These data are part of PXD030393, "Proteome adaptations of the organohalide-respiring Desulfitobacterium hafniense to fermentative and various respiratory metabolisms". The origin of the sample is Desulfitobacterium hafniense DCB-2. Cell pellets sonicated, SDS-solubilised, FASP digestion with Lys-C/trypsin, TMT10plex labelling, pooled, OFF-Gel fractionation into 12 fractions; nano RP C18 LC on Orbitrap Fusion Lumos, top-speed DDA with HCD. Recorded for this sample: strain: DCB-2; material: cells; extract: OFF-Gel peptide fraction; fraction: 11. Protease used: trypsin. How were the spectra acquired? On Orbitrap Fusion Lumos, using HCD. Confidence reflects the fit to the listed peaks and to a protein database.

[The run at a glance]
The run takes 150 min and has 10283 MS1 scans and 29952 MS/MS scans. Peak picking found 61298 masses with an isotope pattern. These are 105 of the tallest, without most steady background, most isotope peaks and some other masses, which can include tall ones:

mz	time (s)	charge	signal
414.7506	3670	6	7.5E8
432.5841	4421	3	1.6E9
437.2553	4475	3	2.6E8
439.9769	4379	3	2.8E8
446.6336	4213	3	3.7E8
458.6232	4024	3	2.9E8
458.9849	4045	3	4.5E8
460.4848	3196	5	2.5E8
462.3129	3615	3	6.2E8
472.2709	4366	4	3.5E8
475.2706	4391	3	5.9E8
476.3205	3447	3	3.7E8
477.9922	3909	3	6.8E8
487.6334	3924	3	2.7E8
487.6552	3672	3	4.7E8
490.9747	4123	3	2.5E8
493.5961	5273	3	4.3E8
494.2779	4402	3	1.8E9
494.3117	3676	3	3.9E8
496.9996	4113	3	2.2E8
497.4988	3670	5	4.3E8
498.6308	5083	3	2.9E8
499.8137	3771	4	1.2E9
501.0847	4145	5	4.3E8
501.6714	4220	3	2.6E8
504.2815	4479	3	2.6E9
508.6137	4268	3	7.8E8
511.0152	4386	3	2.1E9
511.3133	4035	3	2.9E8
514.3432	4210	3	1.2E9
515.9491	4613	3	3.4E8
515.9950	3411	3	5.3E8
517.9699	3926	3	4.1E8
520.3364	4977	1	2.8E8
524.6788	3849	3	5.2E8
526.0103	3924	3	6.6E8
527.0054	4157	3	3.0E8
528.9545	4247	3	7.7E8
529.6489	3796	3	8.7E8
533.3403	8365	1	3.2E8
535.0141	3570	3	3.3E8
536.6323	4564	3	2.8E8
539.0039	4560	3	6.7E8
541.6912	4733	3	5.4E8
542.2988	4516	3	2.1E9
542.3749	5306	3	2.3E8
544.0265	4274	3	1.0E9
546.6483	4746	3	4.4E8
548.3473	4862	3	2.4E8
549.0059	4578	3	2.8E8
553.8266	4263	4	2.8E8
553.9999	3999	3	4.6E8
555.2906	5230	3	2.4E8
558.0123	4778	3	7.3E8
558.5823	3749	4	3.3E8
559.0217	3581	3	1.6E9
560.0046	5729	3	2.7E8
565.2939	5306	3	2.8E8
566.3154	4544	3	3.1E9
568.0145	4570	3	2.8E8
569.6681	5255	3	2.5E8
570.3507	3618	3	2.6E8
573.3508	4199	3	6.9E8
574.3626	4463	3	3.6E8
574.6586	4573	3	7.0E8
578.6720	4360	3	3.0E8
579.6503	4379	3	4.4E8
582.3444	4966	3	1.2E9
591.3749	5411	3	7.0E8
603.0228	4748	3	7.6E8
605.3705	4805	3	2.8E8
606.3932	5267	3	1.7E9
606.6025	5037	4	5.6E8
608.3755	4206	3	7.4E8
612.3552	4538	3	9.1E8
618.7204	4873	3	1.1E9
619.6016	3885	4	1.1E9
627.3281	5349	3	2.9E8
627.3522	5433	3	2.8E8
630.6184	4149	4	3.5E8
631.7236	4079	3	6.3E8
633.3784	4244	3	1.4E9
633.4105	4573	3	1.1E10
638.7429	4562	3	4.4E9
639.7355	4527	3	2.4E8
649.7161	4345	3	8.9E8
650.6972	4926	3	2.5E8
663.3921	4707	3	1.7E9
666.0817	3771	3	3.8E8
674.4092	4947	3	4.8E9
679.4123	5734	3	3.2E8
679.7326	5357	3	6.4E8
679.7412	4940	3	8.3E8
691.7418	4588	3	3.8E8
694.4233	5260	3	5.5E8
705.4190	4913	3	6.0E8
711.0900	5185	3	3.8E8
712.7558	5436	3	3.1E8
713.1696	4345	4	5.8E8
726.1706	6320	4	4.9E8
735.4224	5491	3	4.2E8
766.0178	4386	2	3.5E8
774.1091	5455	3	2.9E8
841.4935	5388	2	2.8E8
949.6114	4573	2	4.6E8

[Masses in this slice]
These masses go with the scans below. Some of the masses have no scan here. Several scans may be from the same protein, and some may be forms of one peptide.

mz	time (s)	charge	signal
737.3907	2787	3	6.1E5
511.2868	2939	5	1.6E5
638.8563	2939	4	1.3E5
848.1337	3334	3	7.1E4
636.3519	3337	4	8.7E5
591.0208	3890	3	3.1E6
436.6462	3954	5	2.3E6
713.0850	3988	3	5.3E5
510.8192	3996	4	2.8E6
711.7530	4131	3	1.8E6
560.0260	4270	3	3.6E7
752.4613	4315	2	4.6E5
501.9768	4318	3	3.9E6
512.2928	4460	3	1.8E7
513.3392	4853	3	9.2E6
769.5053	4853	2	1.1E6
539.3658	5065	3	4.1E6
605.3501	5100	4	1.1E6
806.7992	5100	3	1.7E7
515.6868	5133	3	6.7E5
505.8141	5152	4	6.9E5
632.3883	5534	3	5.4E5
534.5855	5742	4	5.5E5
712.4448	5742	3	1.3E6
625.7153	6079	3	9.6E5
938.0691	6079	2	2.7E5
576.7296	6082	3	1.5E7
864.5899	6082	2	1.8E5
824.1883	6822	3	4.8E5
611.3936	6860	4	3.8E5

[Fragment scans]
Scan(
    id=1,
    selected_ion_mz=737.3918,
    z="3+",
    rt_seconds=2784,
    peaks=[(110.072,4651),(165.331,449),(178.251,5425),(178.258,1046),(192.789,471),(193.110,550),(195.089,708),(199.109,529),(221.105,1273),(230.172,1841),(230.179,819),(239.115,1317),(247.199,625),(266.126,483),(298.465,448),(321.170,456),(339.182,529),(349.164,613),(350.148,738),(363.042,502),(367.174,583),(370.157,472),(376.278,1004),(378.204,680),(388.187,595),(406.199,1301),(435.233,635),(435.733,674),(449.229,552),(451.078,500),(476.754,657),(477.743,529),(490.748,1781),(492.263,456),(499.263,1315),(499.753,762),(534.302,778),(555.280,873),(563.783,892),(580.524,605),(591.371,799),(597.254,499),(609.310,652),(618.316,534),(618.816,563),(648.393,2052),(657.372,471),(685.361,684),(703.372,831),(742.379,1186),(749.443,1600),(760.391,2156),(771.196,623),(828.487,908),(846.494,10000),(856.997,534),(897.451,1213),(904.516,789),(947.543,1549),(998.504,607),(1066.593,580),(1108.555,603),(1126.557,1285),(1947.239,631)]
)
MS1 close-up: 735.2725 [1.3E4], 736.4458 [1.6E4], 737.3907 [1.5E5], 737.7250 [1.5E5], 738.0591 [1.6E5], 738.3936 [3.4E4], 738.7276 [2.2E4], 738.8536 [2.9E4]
Peptide call: [TMT6plex]-C[Carbamidomethyl]P[Oxidation]VTGHTQHTPTGGGTK[TMT6plex] (moderate, 70%)
Labelled peaks: y1 = 376.28, y4 = 591.37, y5 = 648.39, y6 = 749.44, y7 = 846.49, y8 = 947.54, b4 = 703.37, b5 = 760.39, b6 = 897.45, b6^2+ = 449.23, b7 = 998.50, b7^2+ = 499.75, b8 = 1126.56, b8^2+ = 563.78, y7-H2O = 828.49, y9-H2O = 1066.59, b4-H2O = 685.36, b5-H2O = 742.38, b7-H2O^2+ = 490.75, b8-H2O = 1108.56, int. GH = 195.09, int. TP = 199.11, int. HT-H2O = 221.11, int. HT = 239.12, int. QH = 266.13, int. HTQ-H2O = 349.16, int. HTQ = 367.17, immonium H = 110.07, whole tag = 230.17

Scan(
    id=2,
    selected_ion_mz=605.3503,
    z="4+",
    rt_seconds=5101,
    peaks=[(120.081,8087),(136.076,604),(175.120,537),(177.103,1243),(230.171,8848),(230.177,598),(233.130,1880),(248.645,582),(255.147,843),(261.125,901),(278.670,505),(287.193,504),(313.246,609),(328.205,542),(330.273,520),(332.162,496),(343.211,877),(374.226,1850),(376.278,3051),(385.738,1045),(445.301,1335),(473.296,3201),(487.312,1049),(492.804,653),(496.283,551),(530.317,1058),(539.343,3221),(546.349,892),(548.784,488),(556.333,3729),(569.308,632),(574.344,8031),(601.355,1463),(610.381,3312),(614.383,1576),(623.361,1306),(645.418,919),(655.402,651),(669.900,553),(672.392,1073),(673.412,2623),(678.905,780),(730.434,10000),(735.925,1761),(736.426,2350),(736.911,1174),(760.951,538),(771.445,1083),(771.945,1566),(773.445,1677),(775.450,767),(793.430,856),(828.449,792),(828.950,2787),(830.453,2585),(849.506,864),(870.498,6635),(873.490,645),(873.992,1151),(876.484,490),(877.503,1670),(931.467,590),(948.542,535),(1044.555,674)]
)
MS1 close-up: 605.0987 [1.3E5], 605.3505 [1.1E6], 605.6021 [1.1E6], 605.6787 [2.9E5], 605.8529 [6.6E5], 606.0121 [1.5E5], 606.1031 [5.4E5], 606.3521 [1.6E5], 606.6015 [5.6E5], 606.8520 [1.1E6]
Peptide call: [TMT6plex]-GSVTVGFANEK[TMT6plex]PYAYK[TMT6plex] (very strong, 99%)
Labelled peaks: y1 = 376.28, y2 = 539.34, y3 = 610.38, y4 = 773.45, y5 = 870.50, y6^2+ = 614.38, y7^2+ = 678.91, y8^2+ = 735.93, y9^2+ = 771.45, y11^2+ = 873.49, b1 = 287.19, b2 = 374.23, b3 = 473.30, b4 = 574.34, b5 = 673.41, b6 = 730.43, b7 = 877.50, b8 = 948.54, y7-H2O^2+ = 669.90, b4-H2O = 556.33, b5-H2O = 655.40, a3 = 445.30, a4 = 546.35, a5 = 645.42, a7 = 849.51, int. PY-CO = 233.13, int. PY = 261.13, int. PYA = 332.16, int. EK[TMT6plex] = 487.31, int. NEK[TMT6plex] = 601.36, int. ANEK[TMT6plex] = 672.39, immonium F = 120.08, immonium Y = 136.08, whole tag = 230.17, y8^2+ iso1 = 736.43, y9^2+ iso1 = 771.95, y11^2+ iso1 = 873.99

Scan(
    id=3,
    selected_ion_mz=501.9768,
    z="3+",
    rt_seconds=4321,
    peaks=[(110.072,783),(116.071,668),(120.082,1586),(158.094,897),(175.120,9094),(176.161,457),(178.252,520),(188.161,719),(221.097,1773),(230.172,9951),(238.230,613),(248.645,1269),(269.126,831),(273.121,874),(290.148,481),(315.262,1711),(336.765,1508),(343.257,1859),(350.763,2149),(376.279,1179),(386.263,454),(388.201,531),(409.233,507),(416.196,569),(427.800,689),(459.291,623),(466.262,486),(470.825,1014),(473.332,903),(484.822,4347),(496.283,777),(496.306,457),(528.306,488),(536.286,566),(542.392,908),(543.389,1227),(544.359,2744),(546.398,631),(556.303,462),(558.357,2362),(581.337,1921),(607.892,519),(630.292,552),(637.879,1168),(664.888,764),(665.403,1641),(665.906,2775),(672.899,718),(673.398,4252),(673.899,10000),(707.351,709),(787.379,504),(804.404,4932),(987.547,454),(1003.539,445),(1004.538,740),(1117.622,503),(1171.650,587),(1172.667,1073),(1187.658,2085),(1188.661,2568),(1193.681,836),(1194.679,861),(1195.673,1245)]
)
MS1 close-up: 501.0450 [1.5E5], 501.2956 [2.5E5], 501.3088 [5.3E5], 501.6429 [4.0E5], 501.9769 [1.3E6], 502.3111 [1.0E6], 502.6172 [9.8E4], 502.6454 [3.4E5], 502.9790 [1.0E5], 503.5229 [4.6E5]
Peptide call: [TMT6plex]-IK[TMT6plex]PGNFVDR (very strong, 99%)
Labelled peaks: y1 = 175.12, y2 = 290.15, y4 = 536.29, y6 = 707.35, y7 = 804.40, y8^2+ = 581.34, b1 = 343.26, b2^2+ = 350.76, b4^2+ = 427.80, b5^2+ = 484.82, b6^2+ = 558.36, b7^2+ = 607.89, b8^2+ = 665.40, y1-NH3 = 158.09, y2-NH3 = 273.12, y7-NH3 = 787.38, a1 = 315.26, precursor-NH3^3+ = 496.31, int. PGN = 269.13, int. PGNF = 416.20, int. PGNFVD = 630.29, immonium F = 120.08, whole tag = 230.17

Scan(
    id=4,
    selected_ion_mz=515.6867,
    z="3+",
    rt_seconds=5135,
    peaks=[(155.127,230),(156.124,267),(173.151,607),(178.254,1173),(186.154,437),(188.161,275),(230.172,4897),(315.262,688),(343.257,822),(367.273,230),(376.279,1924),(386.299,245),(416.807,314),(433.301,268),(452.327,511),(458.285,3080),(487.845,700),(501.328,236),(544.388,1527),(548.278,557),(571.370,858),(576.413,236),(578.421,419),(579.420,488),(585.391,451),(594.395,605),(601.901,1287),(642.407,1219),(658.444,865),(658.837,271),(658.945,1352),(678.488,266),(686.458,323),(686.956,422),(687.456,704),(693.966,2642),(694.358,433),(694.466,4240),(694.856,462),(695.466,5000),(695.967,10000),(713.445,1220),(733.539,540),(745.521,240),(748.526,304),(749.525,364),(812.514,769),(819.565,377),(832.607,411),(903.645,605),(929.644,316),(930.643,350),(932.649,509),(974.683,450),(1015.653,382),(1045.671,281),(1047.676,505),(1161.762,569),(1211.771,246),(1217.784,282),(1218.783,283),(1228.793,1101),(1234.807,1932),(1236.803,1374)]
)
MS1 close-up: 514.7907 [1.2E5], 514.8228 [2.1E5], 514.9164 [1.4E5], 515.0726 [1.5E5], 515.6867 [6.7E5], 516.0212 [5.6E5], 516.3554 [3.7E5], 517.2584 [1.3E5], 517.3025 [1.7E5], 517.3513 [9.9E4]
Peptide call: [TMT6plex]-LDLAAVK[TMT6plex]K[TMT6plex] (very strong, 99%)
Labelled peaks: y1 = 376.28, y2 = 733.54, y2^2+ = 367.27, y3 = 832.61, y3^2+ = 416.81, y4 = 903.65, y4^2+ = 452.33, y5 = 974.68, y5^2+ = 487.85, y6^2+ = 544.39, y7^2+ = 601.90, b1 = 343.26, b2 = 458.29, b3 = 571.37, b4 = 642.41, b5 = 713.45, b6 = 812.51, b7^2+ = 585.39, a1 = 315.26, whole tag = 230.17

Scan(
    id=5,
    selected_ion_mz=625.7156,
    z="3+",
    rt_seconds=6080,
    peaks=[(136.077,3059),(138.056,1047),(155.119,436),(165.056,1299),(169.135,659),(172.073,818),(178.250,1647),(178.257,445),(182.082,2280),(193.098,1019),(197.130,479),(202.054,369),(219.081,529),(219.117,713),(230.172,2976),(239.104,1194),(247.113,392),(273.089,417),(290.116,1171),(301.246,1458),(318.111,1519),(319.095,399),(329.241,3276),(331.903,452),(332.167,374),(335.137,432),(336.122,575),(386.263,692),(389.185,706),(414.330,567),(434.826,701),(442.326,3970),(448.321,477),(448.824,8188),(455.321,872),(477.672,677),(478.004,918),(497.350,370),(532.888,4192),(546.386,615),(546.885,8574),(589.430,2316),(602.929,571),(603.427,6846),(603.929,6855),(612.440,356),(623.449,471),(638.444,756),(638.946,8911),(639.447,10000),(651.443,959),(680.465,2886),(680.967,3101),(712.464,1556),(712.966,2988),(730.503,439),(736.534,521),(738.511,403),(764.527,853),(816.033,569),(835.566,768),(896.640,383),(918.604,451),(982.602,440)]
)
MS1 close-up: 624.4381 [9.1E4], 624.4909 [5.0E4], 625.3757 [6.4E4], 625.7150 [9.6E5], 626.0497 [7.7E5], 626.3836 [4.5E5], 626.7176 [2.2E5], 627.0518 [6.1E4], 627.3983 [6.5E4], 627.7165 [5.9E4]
Peptide call: [TMT6plex]-VIPK[TMT6plex]PVIAM[Oxidation]VNGY (very strong, 99%)
Labelled peaks: y1 = 182.08, y2 = 239.10, b1 = 329.24, b2 = 442.33, b4 = 896.64, b4^2+ = 448.82, b5^2+ = 497.35, b6^2+ = 546.89, b7^2+ = 603.43, b8^2+ = 638.95, b9^2+ = 712.46, y3-H2O = 335.14, y3-NH3 = 336.12, a1 = 301.25, a2 = 414.33, int. PV-CO = 169.14, int. NG = 172.07, int. PV = 197.13, int. AM[Oxidation] = 219.08, int. M[Oxidation]V-CO = 219.12, int. M[Oxidation]V = 247.11, int. IAM[Oxidation] = 332.17, int. PK[TMT6plex] = 455.32, int. PK[TMT6plex]PV = 651.44, int. PK[TMT6plex]PVI = 764.53, int. PK[TMT6plex]PVIA = 835.57, immonium Y = 136.08, whole tag = 230.17, b7^2+ iso1 = 603.93, b8^2+ iso1 = 639.45

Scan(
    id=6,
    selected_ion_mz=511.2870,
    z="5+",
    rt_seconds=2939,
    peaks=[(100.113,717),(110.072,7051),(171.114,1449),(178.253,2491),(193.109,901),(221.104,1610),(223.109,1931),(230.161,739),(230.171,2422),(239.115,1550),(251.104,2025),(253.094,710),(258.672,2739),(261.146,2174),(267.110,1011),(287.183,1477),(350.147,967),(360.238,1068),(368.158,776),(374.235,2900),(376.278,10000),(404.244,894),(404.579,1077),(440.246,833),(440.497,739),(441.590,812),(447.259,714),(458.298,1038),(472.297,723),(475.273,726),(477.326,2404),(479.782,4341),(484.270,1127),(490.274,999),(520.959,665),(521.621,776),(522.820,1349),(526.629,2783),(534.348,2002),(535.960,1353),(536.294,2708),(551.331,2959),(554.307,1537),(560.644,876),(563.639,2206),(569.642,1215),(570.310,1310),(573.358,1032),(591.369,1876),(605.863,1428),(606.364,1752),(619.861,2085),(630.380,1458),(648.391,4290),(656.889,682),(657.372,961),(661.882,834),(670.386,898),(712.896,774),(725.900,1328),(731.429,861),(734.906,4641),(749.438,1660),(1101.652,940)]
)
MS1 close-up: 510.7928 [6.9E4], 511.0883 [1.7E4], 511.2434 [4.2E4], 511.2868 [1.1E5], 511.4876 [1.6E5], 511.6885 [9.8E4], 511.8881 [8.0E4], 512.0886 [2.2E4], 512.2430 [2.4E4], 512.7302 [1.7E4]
Peptide call: [TMT6plex]-K[TMT6plex]C[Carbamidomethyl]PVTGHTQ[Deamidated]HTPTGGGTK[TMT6plex] (very strong, 98%)
Labelled peaks: y1 = 376.28, y2 = 477.33, y3 = 534.35, y4 = 591.37, y5 = 648.39, y6 = 749.44, b2^2+ = 374.24, b4^2+ = 472.30, b5^2+ = 522.82, b6 = 1101.65, b6^2+ = 551.33, b7^2+ = 619.86, b8^2+ = 670.39, b8^3+ = 447.26, b9^2+ = 734.91, b9^3+ = 490.27, b10^3+ = 535.96, b11^3+ = 569.64, y2-H2O^2+ = 230.16, y3-H2O^2+ = 258.67, y4-H2O = 573.36, y4-H2O^2+ = 287.18, y5-H2O = 630.38, y6-H2O = 731.43, b9-H2O^2+ = 725.90, int. HT-H2O = 221.10, int. HT = 239.12, int. Q[Deamidated]H = 267.11, int. HTQ[Deamidated]-H2O = 350.15, int. HTQ[Deamidated] = 368.16, immonium H = 110.07, whole tag = 230.17

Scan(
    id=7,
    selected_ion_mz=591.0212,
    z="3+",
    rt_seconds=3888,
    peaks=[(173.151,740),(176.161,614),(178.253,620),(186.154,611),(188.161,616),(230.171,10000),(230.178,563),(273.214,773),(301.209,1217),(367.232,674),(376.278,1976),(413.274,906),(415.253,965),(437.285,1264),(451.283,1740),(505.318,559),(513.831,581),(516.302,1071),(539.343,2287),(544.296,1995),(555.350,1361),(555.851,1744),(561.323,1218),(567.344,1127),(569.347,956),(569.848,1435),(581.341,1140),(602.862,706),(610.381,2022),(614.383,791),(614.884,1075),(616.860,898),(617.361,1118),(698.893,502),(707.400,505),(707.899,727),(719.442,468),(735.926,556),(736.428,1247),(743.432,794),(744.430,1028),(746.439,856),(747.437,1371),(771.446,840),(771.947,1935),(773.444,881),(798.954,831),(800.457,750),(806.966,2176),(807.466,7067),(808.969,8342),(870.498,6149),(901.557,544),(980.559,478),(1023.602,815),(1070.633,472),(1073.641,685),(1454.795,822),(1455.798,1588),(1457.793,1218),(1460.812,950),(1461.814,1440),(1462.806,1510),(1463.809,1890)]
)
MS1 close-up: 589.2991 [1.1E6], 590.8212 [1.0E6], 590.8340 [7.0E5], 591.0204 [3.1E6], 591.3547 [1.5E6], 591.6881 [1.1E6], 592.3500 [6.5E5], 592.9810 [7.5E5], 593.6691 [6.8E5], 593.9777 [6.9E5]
Against scan 2, this peptide measures about 647.33 Da lighter. Recurring here: scan 2's y1, y2, y3, y4, y5, y6^2+ and y8^2+. Moved by the same mass: that scan's b8 to 301.21 (b1 here).
Peptide call: [TMT6plex]-ANEK[TMT6plex]PYAYK[TMT6plex] (very strong, 99%)
Labelled peaks: y1 = 376.28, y2 = 539.34, y3 = 610.38, y4 = 773.44, y5 = 870.50, y6^2+ = 614.38, y8^2+ = 735.93, b1 = 301.21, b2 = 415.25, b3 = 544.30, b4 = 901.56, b4^2+ = 451.28, b6^2+ = 581.34, b7^2+ = 616.86, a1 = 273.21, a3 = 516.30, whole tag = 230.17, y6^2+ iso1 = 614.88, b7^2+ iso1 = 617.36

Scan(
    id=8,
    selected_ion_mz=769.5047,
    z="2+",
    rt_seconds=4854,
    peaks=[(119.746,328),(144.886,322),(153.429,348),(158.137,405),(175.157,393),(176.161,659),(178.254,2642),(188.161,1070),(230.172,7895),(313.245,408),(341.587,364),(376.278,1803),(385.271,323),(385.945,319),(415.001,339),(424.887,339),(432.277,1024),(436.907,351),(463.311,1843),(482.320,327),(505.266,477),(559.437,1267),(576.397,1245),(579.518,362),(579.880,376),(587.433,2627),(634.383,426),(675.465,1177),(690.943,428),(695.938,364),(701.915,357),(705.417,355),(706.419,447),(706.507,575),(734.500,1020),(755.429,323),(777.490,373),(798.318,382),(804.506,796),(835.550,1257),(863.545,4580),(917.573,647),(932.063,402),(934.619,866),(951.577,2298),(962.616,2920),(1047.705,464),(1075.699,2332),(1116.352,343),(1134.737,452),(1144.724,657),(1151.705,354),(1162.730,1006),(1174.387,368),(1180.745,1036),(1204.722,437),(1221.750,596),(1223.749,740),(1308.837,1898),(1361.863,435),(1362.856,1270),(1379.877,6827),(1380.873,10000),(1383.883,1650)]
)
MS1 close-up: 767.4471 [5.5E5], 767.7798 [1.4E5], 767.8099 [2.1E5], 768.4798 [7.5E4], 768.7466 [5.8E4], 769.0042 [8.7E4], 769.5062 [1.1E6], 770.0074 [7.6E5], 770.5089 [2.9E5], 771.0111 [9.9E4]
Peptide call: [TMT6plex]-K[TMT6plex]FEVLSK[TMT6plex] (strong, 95%)
Labelled peaks: y1 = 376.28, y2 = 463.31, y3 = 576.40, y4 = 675.47, y5 = 804.51, y6 = 951.58, b1 = 587.43, b2 = 734.50, b3 = 863.55, b4 = 962.62, b5 = 1075.70, b6 = 1162.73, b6-H2O = 1144.72, a1 = 559.44, a2 = 706.51, a3 = 835.55, a4 = 934.62, a5 = 1047.71, a6 = 1134.74, whole tag = 230.17

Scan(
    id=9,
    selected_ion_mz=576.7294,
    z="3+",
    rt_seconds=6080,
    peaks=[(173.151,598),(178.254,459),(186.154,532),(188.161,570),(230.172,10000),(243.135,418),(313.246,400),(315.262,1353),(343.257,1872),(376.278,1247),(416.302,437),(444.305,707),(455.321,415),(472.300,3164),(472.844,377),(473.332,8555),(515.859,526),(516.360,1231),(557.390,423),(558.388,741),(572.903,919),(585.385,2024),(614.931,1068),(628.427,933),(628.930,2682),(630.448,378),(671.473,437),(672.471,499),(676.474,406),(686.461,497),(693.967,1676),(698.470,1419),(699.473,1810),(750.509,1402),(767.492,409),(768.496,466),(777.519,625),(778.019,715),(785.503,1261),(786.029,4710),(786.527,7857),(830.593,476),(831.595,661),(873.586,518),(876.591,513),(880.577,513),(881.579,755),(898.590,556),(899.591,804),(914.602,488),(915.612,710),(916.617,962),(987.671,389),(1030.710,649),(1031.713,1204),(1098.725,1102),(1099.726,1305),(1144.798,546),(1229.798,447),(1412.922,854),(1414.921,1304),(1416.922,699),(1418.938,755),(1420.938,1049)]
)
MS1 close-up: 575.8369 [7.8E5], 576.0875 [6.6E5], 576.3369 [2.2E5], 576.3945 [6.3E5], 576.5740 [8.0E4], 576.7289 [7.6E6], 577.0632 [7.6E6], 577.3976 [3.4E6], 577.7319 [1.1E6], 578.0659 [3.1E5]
Peptide call: [TMT6plex]-LELLSLK[TMT6plex]PK[TMT6plex] (very strong, 99%)
Labelled peaks: y1 = 376.28, y2 = 473.33, y3 = 830.59, y5 = 1030.71, y5^2+ = 515.86, b1 = 343.26, b2 = 472.30, b3 = 585.39, b4 = 698.47, b5 = 785.50, b6 = 898.59, b7^2+ = 628.43, y2-H2O = 455.32, b5-H2O = 767.49, b6-H2O = 880.58, a1 = 315.26, a2 = 444.31, a3 = 557.39, int. SLK[TMT6plex] = 558.39, int. LSLK[TMT6plex] = 671.47, whole tag = 230.17

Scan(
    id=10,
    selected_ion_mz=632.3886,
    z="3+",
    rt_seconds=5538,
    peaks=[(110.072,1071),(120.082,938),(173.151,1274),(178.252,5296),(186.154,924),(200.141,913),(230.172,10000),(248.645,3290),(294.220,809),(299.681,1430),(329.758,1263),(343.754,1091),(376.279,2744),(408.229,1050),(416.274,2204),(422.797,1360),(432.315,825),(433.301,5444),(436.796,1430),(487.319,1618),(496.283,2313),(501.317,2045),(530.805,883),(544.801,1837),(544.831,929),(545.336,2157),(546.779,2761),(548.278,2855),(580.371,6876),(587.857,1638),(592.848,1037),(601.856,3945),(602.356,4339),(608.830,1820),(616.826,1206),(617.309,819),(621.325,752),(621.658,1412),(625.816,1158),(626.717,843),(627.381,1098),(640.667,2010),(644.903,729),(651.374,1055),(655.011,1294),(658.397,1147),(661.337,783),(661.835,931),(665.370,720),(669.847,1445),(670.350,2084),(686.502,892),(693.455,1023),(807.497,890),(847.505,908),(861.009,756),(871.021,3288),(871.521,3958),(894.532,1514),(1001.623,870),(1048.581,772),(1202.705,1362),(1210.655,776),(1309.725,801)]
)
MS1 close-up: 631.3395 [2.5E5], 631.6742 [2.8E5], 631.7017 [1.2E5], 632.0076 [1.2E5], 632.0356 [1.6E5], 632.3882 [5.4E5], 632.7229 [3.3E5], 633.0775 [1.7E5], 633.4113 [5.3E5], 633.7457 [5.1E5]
Peptide call: [TMT6plex]-K[TMT6plex]VWESNIFGK[TMT6plex] (very strong, 99%)
Labelled peaks: y1 = 376.28, y2 = 433.30, y3 = 580.37, y4 = 693.46, y5 = 807.50, y6 = 894.53, b1^2+ = 294.22, b2 = 686.50, b2^2+ = 343.75, b3^2+ = 436.80, b4 = 1001.62, b4^2+ = 501.32, b5^2+ = 544.83, b6 = 1202.71, b6^2+ = 601.86, b7^2+ = 658.40, y2-NH3 = 416.27, b6-H2O^2+ = 592.85, precursor-NH3^3+ = 626.72, immonium F = 120.08, whole tag = 230.17, b6^2+ iso1 = 602.36

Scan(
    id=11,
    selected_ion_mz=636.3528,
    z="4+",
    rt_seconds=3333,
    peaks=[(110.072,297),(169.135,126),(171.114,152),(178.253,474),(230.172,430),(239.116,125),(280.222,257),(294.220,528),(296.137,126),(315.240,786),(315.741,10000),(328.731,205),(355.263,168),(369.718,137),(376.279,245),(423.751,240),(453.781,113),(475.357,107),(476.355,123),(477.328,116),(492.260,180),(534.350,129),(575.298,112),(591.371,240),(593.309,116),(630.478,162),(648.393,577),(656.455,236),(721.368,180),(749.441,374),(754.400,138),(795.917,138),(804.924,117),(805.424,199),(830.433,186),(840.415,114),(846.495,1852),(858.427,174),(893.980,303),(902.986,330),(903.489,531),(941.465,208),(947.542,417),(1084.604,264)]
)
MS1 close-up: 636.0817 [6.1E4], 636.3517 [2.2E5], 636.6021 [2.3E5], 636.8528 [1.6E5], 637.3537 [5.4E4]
Relative to scan 6, this peptide measures about 10.02 Da lighter. Shared peaks include that scan's y1, y2, y3, y4, y5 and y6.
Peptide call: [TMT6plex]-K[TMT6plex]C[Trioxidation]PVTGHTQHTPTGGGTK[TMT6plex] (strong, 90%)
Labelled peaks: y1 = 376.28, y2 = 477.33, y3 = 534.35, y4 = 591.37, y5 = 648.39, y6 = 749.44, y7 = 846.50, y7^2+ = 423.75, y8 = 947.54, y9 = 1084.60, y13^2+ = 754.40, y14^2+ = 804.92, y16^2+ = 902.99, b1^2+ = 294.22, b2^2+ = 369.72, y14-H2O^2+ = 795.92, y16-H2O^2+ = 893.98, int. TGH = 296.14, int. PVTGH = 492.26, int. PVTGHT = 593.31, immonium H = 110.07, whole tag = 230.17, y14^2+ iso1 = 805.42, y16^2+ iso1 = 903.49

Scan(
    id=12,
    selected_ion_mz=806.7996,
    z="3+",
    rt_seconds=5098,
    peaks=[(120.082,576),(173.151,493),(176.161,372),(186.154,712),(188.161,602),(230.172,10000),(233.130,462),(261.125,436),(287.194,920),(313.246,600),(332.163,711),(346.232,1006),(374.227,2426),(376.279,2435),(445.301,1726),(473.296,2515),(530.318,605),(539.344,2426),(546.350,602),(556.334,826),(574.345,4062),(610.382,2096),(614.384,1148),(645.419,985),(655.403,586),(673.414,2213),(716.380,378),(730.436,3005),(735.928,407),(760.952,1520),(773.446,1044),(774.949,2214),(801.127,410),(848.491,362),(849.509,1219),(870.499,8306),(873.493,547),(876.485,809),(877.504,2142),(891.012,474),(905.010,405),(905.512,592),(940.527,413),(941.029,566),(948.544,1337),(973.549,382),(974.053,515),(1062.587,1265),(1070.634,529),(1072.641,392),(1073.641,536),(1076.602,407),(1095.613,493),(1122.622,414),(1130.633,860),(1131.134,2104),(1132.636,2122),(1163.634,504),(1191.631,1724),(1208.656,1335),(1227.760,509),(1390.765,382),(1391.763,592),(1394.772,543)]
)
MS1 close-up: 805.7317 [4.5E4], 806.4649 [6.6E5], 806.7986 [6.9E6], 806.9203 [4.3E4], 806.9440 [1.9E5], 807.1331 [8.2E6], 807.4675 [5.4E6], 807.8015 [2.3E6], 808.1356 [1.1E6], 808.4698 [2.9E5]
The same neutral mass as scan 2, at another charge and at about the same time. Recurring here: scan 2's y1, y2, y3, y4, y5, y6^2+, y8^2+ and y11^2+.
Peptide call: [TMT6plex]-GSVTVGFANEK[TMT6plex]PYAYK[TMT6plex] (very strong, 99%)
Labelled peaks: y1 = 376.28, y2 = 539.34, y3 = 610.38, y4 = 773.45, y5 = 870.50, y6 = 1227.76, y6^2+ = 614.38, y8^2+ = 735.93, y11^2+ = 873.49, y13^2+ = 973.55, b1 = 287.19, b2 = 374.23, b3 = 473.30, b4 = 574.35, b5 = 673.41, b6 = 730.44, b7 = 877.50, b8 = 948.54, b9 = 1062.59, b10 = 1191.63, b11^2+ = 774.95, b13^2+ = 905.01, b14^2+ = 940.53, b4-H2O = 556.33, b5-H2O = 655.40, a2 = 346.23, a3 = 445.30, a4 = 546.35, a5 = 645.42, a7 = 849.51, a10 = 1163.63, precursor-NH3^3+ = 801.13, int. PY-CO = 233.13, int. PY = 261.13, int. PYA = 332.16, immonium F = 120.08, whole tag = 230.17, b13^2+ iso1 = 905.51, b14^2+ iso1 = 941.03, y13^2+ iso1 = 974.05

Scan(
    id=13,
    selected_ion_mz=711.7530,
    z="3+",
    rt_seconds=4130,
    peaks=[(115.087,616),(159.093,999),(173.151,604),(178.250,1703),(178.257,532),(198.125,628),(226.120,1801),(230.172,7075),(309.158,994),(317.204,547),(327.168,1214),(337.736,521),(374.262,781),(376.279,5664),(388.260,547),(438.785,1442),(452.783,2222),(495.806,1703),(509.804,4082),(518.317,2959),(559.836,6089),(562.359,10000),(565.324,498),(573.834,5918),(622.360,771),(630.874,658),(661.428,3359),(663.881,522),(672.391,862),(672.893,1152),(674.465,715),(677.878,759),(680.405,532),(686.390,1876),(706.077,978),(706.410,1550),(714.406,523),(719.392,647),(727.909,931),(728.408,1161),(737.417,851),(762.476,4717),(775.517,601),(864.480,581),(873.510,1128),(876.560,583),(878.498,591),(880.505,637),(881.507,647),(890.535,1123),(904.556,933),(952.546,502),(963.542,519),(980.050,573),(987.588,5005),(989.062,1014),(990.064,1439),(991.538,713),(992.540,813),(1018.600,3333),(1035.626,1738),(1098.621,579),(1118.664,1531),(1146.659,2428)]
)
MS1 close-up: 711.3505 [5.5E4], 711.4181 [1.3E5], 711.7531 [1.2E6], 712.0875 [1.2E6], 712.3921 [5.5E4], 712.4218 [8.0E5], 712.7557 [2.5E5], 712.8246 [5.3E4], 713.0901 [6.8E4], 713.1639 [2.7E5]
Peptide call: [TMT6plex]-SK[TMT6plex]TENQPQTVWK[TMT6plex] (very strong, 99%)
Labelled peaks: y1 = 376.28, y2 = 562.36, y3 = 661.43, y4 = 762.48, y5 = 890.54, y6 = 987.59, b1 = 317.20, b2 = 674.47, b2^2+ = 337.74, b3 = 775.52, b3^2+ = 388.26, b4 = 904.56, b4^2+ = 452.78, b5 = 1018.60, b5^2+ = 509.80, b6 = 1146.66, b6^2+ = 573.83, b7^2+ = 622.36, b8^2+ = 686.39, y5-NH3 = 873.51, y7-NH3 = 1098.62, b6-NH3^2+ = 565.32, b8-NH3^2+ = 677.88, b9-H2O^2+ = 727.91, b9-NH3^2+ = 728.41, a4 = 876.56, a6 = 1118.66, precursor-NH3^3+ = 706.08, int. QP-CO = 198.13, int. QP = 226.12, int. PQT-H2O = 309.16, int. PQT = 327.17, immonium W = 159.09, whole tag = 230.17, precursor-NH3^3+ iso1 = 706.41

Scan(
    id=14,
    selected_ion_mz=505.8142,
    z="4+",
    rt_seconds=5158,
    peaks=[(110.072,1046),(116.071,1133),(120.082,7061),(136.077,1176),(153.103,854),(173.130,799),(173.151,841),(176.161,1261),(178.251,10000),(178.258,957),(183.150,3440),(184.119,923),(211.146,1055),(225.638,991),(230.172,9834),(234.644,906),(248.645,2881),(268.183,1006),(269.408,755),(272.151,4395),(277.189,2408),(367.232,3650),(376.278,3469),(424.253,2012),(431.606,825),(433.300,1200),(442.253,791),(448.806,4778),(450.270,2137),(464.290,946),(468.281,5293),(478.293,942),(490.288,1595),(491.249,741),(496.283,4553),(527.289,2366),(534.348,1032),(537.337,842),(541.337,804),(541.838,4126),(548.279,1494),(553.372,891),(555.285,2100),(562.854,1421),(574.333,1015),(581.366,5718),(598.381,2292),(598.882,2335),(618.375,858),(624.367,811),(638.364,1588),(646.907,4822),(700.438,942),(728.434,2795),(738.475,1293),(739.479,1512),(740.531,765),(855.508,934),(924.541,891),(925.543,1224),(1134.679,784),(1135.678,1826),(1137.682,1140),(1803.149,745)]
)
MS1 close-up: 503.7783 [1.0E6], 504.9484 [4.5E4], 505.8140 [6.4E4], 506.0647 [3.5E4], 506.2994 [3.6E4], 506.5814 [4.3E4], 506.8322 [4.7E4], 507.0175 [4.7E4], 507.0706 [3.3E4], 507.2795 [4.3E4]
Peptide call: [TMT6plex]-HTLFPLADYK[TMT6plex]K[TMT6plex] (very strong, 99%)
Labelled peaks: y1 = 376.28, y3^2+ = 448.81, y5^2+ = 541.84, y6^2+ = 598.38, y7^2+ = 646.91, y7^3+ = 431.61, b1 = 367.23, b1^2+ = 184.12, b2 = 468.28, b2^2+ = 234.64, b3 = 581.37, b4 = 728.43, b2-H2O = 450.27, b2-H2O^2+ = 225.64, a3 = 553.37, a4 = 700.44, immonium H = 110.07, immonium F = 120.08, immonium Y = 136.08, whole tag = 230.17, y6^2+ iso1 = 598.88

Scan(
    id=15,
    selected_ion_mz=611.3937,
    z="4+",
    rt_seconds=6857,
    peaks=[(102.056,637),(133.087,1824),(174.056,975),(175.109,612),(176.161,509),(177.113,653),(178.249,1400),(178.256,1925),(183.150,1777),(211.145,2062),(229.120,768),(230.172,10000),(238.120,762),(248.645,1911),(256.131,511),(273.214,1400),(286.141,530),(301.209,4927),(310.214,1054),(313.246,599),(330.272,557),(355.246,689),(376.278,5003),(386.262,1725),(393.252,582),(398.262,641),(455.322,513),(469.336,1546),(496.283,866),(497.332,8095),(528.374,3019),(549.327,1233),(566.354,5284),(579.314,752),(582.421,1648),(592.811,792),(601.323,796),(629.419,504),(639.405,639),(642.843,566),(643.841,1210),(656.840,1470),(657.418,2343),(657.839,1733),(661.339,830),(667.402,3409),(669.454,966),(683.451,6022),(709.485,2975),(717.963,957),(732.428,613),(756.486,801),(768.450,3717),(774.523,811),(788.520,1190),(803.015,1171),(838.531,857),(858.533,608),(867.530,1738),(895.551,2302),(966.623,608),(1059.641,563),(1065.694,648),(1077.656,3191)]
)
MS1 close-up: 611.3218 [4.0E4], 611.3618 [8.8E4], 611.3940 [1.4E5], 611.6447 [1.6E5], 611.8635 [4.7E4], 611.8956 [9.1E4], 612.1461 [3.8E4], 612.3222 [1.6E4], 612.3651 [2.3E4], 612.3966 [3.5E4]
Peptide call: [TMT6plex]-APVLVEGIK[TMT6plex]PLVTTW[Trp->Kynurenin]K[TMT6plex] (strong, 90%)
Labelled peaks: y1 = 376.28, y2 = 566.35, y3 = 667.40, y4 = 768.45, y7 = 1077.66, y8^2+ = 717.96, y10^2+ = 803.02, b1 = 301.21, b2 = 398.26, b3 = 497.33, b5 = 709.49, b6 = 838.53, b7 = 895.55, b9^2+ = 683.45, b11^2+ = 788.52, y2-NH3 = 549.33, y7-H2O = 1059.64, y11-H2O^2+ = 858.53, a1 = 273.21, a3 = 469.34, int. PL-CO = 183.15, int. PL = 211.15, int. VE = 229.12, int. VEG = 286.14, int. PVL = 310.21, int. K[TMT6plex]P = 455.32, int. GIK[TMT6plex] = 528.37, int. EGIK[TMT6plex] = 657.42, immonium E = 102.06, whole tag = 230.17

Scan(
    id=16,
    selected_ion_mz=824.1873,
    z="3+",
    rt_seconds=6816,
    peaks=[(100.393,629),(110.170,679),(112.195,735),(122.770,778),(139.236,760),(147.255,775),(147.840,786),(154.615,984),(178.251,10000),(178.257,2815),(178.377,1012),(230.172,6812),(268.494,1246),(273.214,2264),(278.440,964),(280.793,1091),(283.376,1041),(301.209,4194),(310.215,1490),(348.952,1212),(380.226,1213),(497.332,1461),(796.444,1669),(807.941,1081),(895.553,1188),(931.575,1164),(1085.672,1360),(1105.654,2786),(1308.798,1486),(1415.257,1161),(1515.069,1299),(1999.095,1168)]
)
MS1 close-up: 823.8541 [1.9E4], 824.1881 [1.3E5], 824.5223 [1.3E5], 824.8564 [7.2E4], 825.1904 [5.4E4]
Peptide call: [TMT6plex]-APVLVEGIK[TMT6plex]PLVTTW[Dioxidation]K[TMT6plex] (weak, 40%)
Labelled peaks: y4 = 796.44, y7 = 1105.65, y15^2+ = 1085.67, b1 = 301.21, b3 = 497.33, b7 = 895.55, a1 = 273.21, int. PVL = 310.22, whole tag = 230.17

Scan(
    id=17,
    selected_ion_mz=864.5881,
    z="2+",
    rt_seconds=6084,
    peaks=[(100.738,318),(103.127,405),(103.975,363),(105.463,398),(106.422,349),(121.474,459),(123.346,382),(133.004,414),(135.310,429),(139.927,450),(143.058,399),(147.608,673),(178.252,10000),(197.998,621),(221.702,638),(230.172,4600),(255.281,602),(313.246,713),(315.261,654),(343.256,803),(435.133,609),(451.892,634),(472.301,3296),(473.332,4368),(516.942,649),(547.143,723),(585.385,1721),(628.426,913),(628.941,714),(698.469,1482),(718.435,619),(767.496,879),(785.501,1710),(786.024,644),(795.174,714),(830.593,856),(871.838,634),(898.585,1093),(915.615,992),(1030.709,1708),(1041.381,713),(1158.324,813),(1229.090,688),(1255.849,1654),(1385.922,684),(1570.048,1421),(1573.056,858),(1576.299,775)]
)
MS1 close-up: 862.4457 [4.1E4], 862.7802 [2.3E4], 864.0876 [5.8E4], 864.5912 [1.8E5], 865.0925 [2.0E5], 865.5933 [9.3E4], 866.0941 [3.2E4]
The same neutral mass as scan 9, in a different charge state and at about the same time. Recurring here: scan 9's b3, b4, b5, b6, b7^2+, y2, y3 and y5.
Peptide call: [TMT6plex]-LELLSLK[TMT6plex]PK[TMT6plex] (very strong, 99%)
Labelled peaks: y2 = 473.33, y3 = 830.59, y5 = 1030.71, y7^2+ = 628.94, y8 = 1385.92, b1 = 343.26, b2 = 472.30, b3 = 585.39, b4 = 698.47, b5 = 785.50, b6 = 898.59, b7 = 1255.85, b7^2+ = 628.43, b5-H2O = 767.50, a1 = 315.26, whole tag = 230.17

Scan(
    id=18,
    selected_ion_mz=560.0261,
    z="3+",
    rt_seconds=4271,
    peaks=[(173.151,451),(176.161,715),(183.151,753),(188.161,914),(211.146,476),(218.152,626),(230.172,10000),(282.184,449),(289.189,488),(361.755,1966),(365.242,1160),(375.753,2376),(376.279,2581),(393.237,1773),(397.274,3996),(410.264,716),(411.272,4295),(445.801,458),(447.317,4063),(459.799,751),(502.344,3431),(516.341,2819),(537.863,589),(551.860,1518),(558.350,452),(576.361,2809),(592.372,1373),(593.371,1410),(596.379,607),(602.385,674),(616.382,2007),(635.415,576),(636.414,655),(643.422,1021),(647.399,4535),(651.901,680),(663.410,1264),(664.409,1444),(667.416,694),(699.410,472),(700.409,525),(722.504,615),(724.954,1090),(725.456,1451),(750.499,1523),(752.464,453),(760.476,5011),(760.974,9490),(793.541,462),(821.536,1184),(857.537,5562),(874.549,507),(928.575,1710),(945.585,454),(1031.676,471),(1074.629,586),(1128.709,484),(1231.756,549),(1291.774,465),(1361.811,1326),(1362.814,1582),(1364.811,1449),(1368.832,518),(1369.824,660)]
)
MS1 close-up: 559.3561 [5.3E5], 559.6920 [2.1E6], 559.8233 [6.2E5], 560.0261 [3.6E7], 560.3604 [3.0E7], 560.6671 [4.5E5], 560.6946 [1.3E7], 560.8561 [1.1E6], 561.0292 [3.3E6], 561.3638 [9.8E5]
Peptide call: [TMT6plex]-YK[TMT6plex]APLAEAK[TMT6plex] (very strong, 99%)
Labelled peaks: y1 = 376.28, y2 = 447.32, y3 = 576.36, y4 = 647.40, y6 = 857.54, y7 = 928.58, y8^2+ = 643.42, b1 = 393.24, b2 = 750.50, b2^2+ = 375.75, b3 = 821.54, b3^2+ = 411.27, b4^2+ = 459.80, b5 = 1031.68, b5^2+ = 516.34, b6^2+ = 551.86, b7 = 1231.76, b7^2+ = 616.38, b8^2+ = 651.90, y3-H2O = 558.35, a1 = 365.24, a2 = 722.50, a3 = 793.54, int. PL-CO = 183.15, int. PL = 211.15, int. APL = 282.18, whole tag = 230.17

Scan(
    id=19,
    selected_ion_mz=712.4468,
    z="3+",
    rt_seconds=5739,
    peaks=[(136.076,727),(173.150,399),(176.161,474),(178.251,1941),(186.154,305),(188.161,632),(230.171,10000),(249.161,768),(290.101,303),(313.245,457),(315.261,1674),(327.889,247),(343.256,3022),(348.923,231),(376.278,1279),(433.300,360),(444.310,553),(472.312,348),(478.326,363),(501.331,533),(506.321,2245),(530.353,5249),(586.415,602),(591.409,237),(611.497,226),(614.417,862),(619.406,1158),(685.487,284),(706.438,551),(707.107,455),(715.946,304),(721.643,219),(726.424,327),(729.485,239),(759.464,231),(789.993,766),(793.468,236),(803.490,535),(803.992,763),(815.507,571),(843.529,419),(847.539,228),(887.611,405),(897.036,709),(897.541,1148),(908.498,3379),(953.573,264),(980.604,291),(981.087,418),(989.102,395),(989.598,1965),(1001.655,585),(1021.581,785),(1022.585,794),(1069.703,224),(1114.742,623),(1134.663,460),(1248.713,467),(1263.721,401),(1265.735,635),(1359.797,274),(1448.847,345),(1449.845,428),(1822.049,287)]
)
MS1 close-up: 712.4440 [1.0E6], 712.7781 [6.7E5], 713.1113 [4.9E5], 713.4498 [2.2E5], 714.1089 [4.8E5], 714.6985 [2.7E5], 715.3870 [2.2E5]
Peptide call: [TMT6plex]-IYISSDILNK[TMT6plex]PGK[TMT6plex] (very strong, 99%)
Labelled peaks: y1 = 376.28, y2 = 433.30, y3 = 530.35, y4 = 887.61, y4^2+ = 444.31, y5 = 1001.66, y5^2+ = 501.33, y6 = 1114.74, y7^2+ = 614.42, y11^2+ = 815.51, y12^2+ = 897.04, b1 = 343.26, b2 = 506.32, b3 = 619.41, b4 = 706.44, b5 = 793.47, b6 = 908.50, b7 = 1021.58, b8 = 1134.66, b9 = 1248.71, b10^2+ = 803.49, a1 = 315.26, a2 = 478.33, a3 = 591.41, int. SSD = 290.10, int. NK[TMT6plex] = 472.31, immonium Y = 136.08, whole tag = 230.17, b10^2+ iso1 = 803.99, y12^2+ iso1 = 897.54, b7 iso1 = 1022.59

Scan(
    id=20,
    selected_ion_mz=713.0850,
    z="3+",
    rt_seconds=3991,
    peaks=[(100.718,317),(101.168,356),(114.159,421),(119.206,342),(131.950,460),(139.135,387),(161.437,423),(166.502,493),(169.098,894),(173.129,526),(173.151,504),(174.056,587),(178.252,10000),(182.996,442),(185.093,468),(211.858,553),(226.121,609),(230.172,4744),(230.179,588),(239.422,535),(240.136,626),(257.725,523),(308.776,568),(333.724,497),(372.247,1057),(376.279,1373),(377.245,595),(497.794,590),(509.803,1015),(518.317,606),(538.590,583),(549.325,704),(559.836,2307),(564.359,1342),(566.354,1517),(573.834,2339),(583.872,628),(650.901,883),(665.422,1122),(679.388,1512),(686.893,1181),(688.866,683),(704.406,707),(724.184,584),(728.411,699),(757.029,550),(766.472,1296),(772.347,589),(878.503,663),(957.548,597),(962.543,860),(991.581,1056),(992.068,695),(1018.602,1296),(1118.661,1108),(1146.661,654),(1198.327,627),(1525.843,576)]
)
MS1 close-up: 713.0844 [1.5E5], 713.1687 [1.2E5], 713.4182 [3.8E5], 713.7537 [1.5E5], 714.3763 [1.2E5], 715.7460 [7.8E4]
Against scan 13, the neutral mass is about 4.00 Da heavier. Shared peaks include scan 13's b5, b5^2+, b6, b6^2+ and y1. Moved by the same mass: that scan's y2 to 566.35, y3 to 665.42, y4 to 766.47, y6 to 991.58.
Peptide call: [TMT6plex]-SK[TMT6plex]TENQPQTVW[Trp->Kynurenin]K[TMT6plex] (strong, 90%)
Labelled peaks: y1 = 376.28, y2 = 566.35, y3 = 665.42, y4 = 766.47, y6 = 991.58, b5 = 1018.60, b5^2+ = 509.80, b6 = 1146.66, b6^2+ = 573.83, y2-NH3 = 549.33, a6 = 1118.66, whole tag = 230.17

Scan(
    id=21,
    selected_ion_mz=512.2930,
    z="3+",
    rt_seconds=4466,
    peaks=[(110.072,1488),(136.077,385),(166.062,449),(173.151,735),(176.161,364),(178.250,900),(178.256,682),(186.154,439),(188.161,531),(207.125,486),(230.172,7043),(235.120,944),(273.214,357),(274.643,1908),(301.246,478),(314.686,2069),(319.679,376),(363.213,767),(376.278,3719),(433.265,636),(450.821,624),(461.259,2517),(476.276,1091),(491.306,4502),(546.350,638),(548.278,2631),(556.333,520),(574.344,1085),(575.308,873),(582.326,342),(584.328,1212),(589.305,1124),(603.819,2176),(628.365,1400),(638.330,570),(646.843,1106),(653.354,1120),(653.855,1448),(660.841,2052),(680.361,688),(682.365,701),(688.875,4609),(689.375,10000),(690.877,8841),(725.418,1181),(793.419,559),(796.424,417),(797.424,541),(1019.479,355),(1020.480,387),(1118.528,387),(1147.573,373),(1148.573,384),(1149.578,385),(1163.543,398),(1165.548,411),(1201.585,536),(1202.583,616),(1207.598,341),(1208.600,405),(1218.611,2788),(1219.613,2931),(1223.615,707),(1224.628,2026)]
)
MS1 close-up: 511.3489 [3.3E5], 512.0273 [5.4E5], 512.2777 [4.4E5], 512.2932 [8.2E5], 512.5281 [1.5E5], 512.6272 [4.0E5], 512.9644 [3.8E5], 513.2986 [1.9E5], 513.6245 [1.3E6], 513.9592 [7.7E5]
Peptide call: unidentified

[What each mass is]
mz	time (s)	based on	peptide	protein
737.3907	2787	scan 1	[TMT6plex]-C[Carbamidomethyl]P[Oxidation]VTGHTQHTPTGGGTK[TMT6plex] (uncertain)	katG, if the peptide is right
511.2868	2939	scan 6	[TMT6plex]-K[TMT6plex]C[Carbamidomethyl]PVTGHTQ[Deamidated]HTPTGGGTK[TMT6plex]	katG
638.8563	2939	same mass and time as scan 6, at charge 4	[TMT6plex]-K[TMT6plex]C[Carbamidomethyl]PVTGHTQ[Deamidated]HTPTGGGTK[TMT6plex]	katG
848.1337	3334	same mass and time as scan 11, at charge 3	[TMT6plex]-K[TMT6plex]C[Trioxidation]PVTGHTQHTPTGGGTK[TMT6plex]	katG
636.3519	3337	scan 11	[TMT6plex]-K[TMT6plex]C[Trioxidation]PVTGHTQHTPTGGGTK[TMT6plex]	katG
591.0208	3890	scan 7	[TMT6plex]-ANEK[TMT6plex]PYAYK[TMT6plex]	Ectoine/hydroxyectoine ABC transporter solute-binding protein (B8FW24)
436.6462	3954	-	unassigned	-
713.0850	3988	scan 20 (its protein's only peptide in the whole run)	[TMT6plex]-SK[TMT6plex]TENQPQTVW[Trp->Kynurenin]K[TMT6plex]	DUF7479 domain-containing protein (B8G1B4) (rests on one peptide)
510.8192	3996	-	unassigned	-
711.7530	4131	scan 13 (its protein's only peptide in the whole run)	[TMT6plex]-SK[TMT6plex]TENQPQTVWK[TMT6plex]	DUF7479 domain-containing protein (B8G1B4) (rests on one peptide)
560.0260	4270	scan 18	[TMT6plex]-YK[TMT6plex]APLAEAK[TMT6plex]	mnmA
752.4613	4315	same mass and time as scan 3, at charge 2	[TMT6plex]-IK[TMT6plex]PGNFVDR	mnmA
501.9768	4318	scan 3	[TMT6plex]-IK[TMT6plex]PGNFVDR	mnmA
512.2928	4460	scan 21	unassigned	-
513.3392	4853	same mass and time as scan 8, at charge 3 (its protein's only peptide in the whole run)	[TMT6plex]-K[TMT6plex]FEVLSK[TMT6plex]	Polysulphide reductase NrfD (B8FP38) (rests on one peptide)
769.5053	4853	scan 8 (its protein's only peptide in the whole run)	[TMT6plex]-K[TMT6plex]FEVLSK[TMT6plex]	Polysulphide reductase NrfD (B8FP38) (rests on one peptide)
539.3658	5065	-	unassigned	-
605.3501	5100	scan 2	[TMT6plex]-GSVTVGFANEK[TMT6plex]PYAYK[TMT6plex]	Ectoine/hydroxyectoine ABC transporter solute-binding protein (B8FW24)
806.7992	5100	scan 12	[TMT6plex]-GSVTVGFANEK[TMT6plex]PYAYK[TMT6plex]	Ectoine/hydroxyectoine ABC transporter solute-binding protein (B8FW24)
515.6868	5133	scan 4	[TMT6plex]-LDLAAVK[TMT6plex]K[TMT6plex]	katG
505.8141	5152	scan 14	[TMT6plex]-HTLFPLADYK[TMT6plex]K[TMT6plex]	mnmA
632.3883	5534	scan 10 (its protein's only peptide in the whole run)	[TMT6plex]-K[TMT6plex]VWESNIFGK[TMT6plex]	Stage IV sporulation protein A (B8G2P6) (rests on one peptide)
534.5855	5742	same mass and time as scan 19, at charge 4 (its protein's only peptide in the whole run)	[TMT6plex]-IYISSDILNK[TMT6plex]PGK[TMT6plex]	Putative PAS/PAC sensor protein (B8FPD5) (rests on one peptide)
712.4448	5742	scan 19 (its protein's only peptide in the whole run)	[TMT6plex]-IYISSDILNK[TMT6plex]PGK[TMT6plex]	Putative PAS/PAC sensor protein (B8FPD5) (rests on one peptide)
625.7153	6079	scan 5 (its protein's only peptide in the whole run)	[TMT6plex]-VIPK[TMT6plex]PVIAM[Oxidation]VNGY	menB (rests on one peptide)
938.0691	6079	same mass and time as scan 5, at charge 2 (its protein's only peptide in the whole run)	[TMT6plex]-VIPK[TMT6plex]PVIAM[Oxidation]VNGY	menB (rests on one peptide)
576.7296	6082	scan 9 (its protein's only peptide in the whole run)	[TMT6plex]-LELLSLK[TMT6plex]PK[TMT6plex]	tetrahydrofolate synthase (B8FVG3) (rests on one peptide)
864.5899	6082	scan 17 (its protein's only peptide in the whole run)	[TMT6plex]-LELLSLK[TMT6plex]PK[TMT6plex]	tetrahydrofolate synthase (B8FVG3) (rests on one peptide)
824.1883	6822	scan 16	[TMT6plex]-APVLVEGIK[TMT6plex]PLVTTW[Dioxidation]K[TMT6plex] (only a guess)	Isocitrate dehydrogenase [NADP] (B8FP50), if the peptide is right
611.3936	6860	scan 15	[TMT6plex]-APVLVEGIK[TMT6plex]PLVTTW[Trp->Kynurenin]K[TMT6plex]	Isocitrate dehydrogenase [NADP] (B8FP50)

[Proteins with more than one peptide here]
- Scans 2, 7 and 12: 2 peptides of Ectoine/hydroxyectoine ABC transporter solute-binding protein (Dhaf_0746, B8FW24). These scans cover residues 46-61 of its 295 residues.
- Scans 3, 14 and 18: 3 peptides of tRNA-specific 2-thiouridylase MnmA (mnmA, Q24US9). These scans cover residues 169-179, 223-231 and 311-319 of its 370 residues.
- Scans 4, 6 and 11: 2 peptides of Catalase-peroxidase (katG, Q24YU1). These scans cover residues 5-22 and 59-66 of its 730 residues. Scan 1 may belong here too.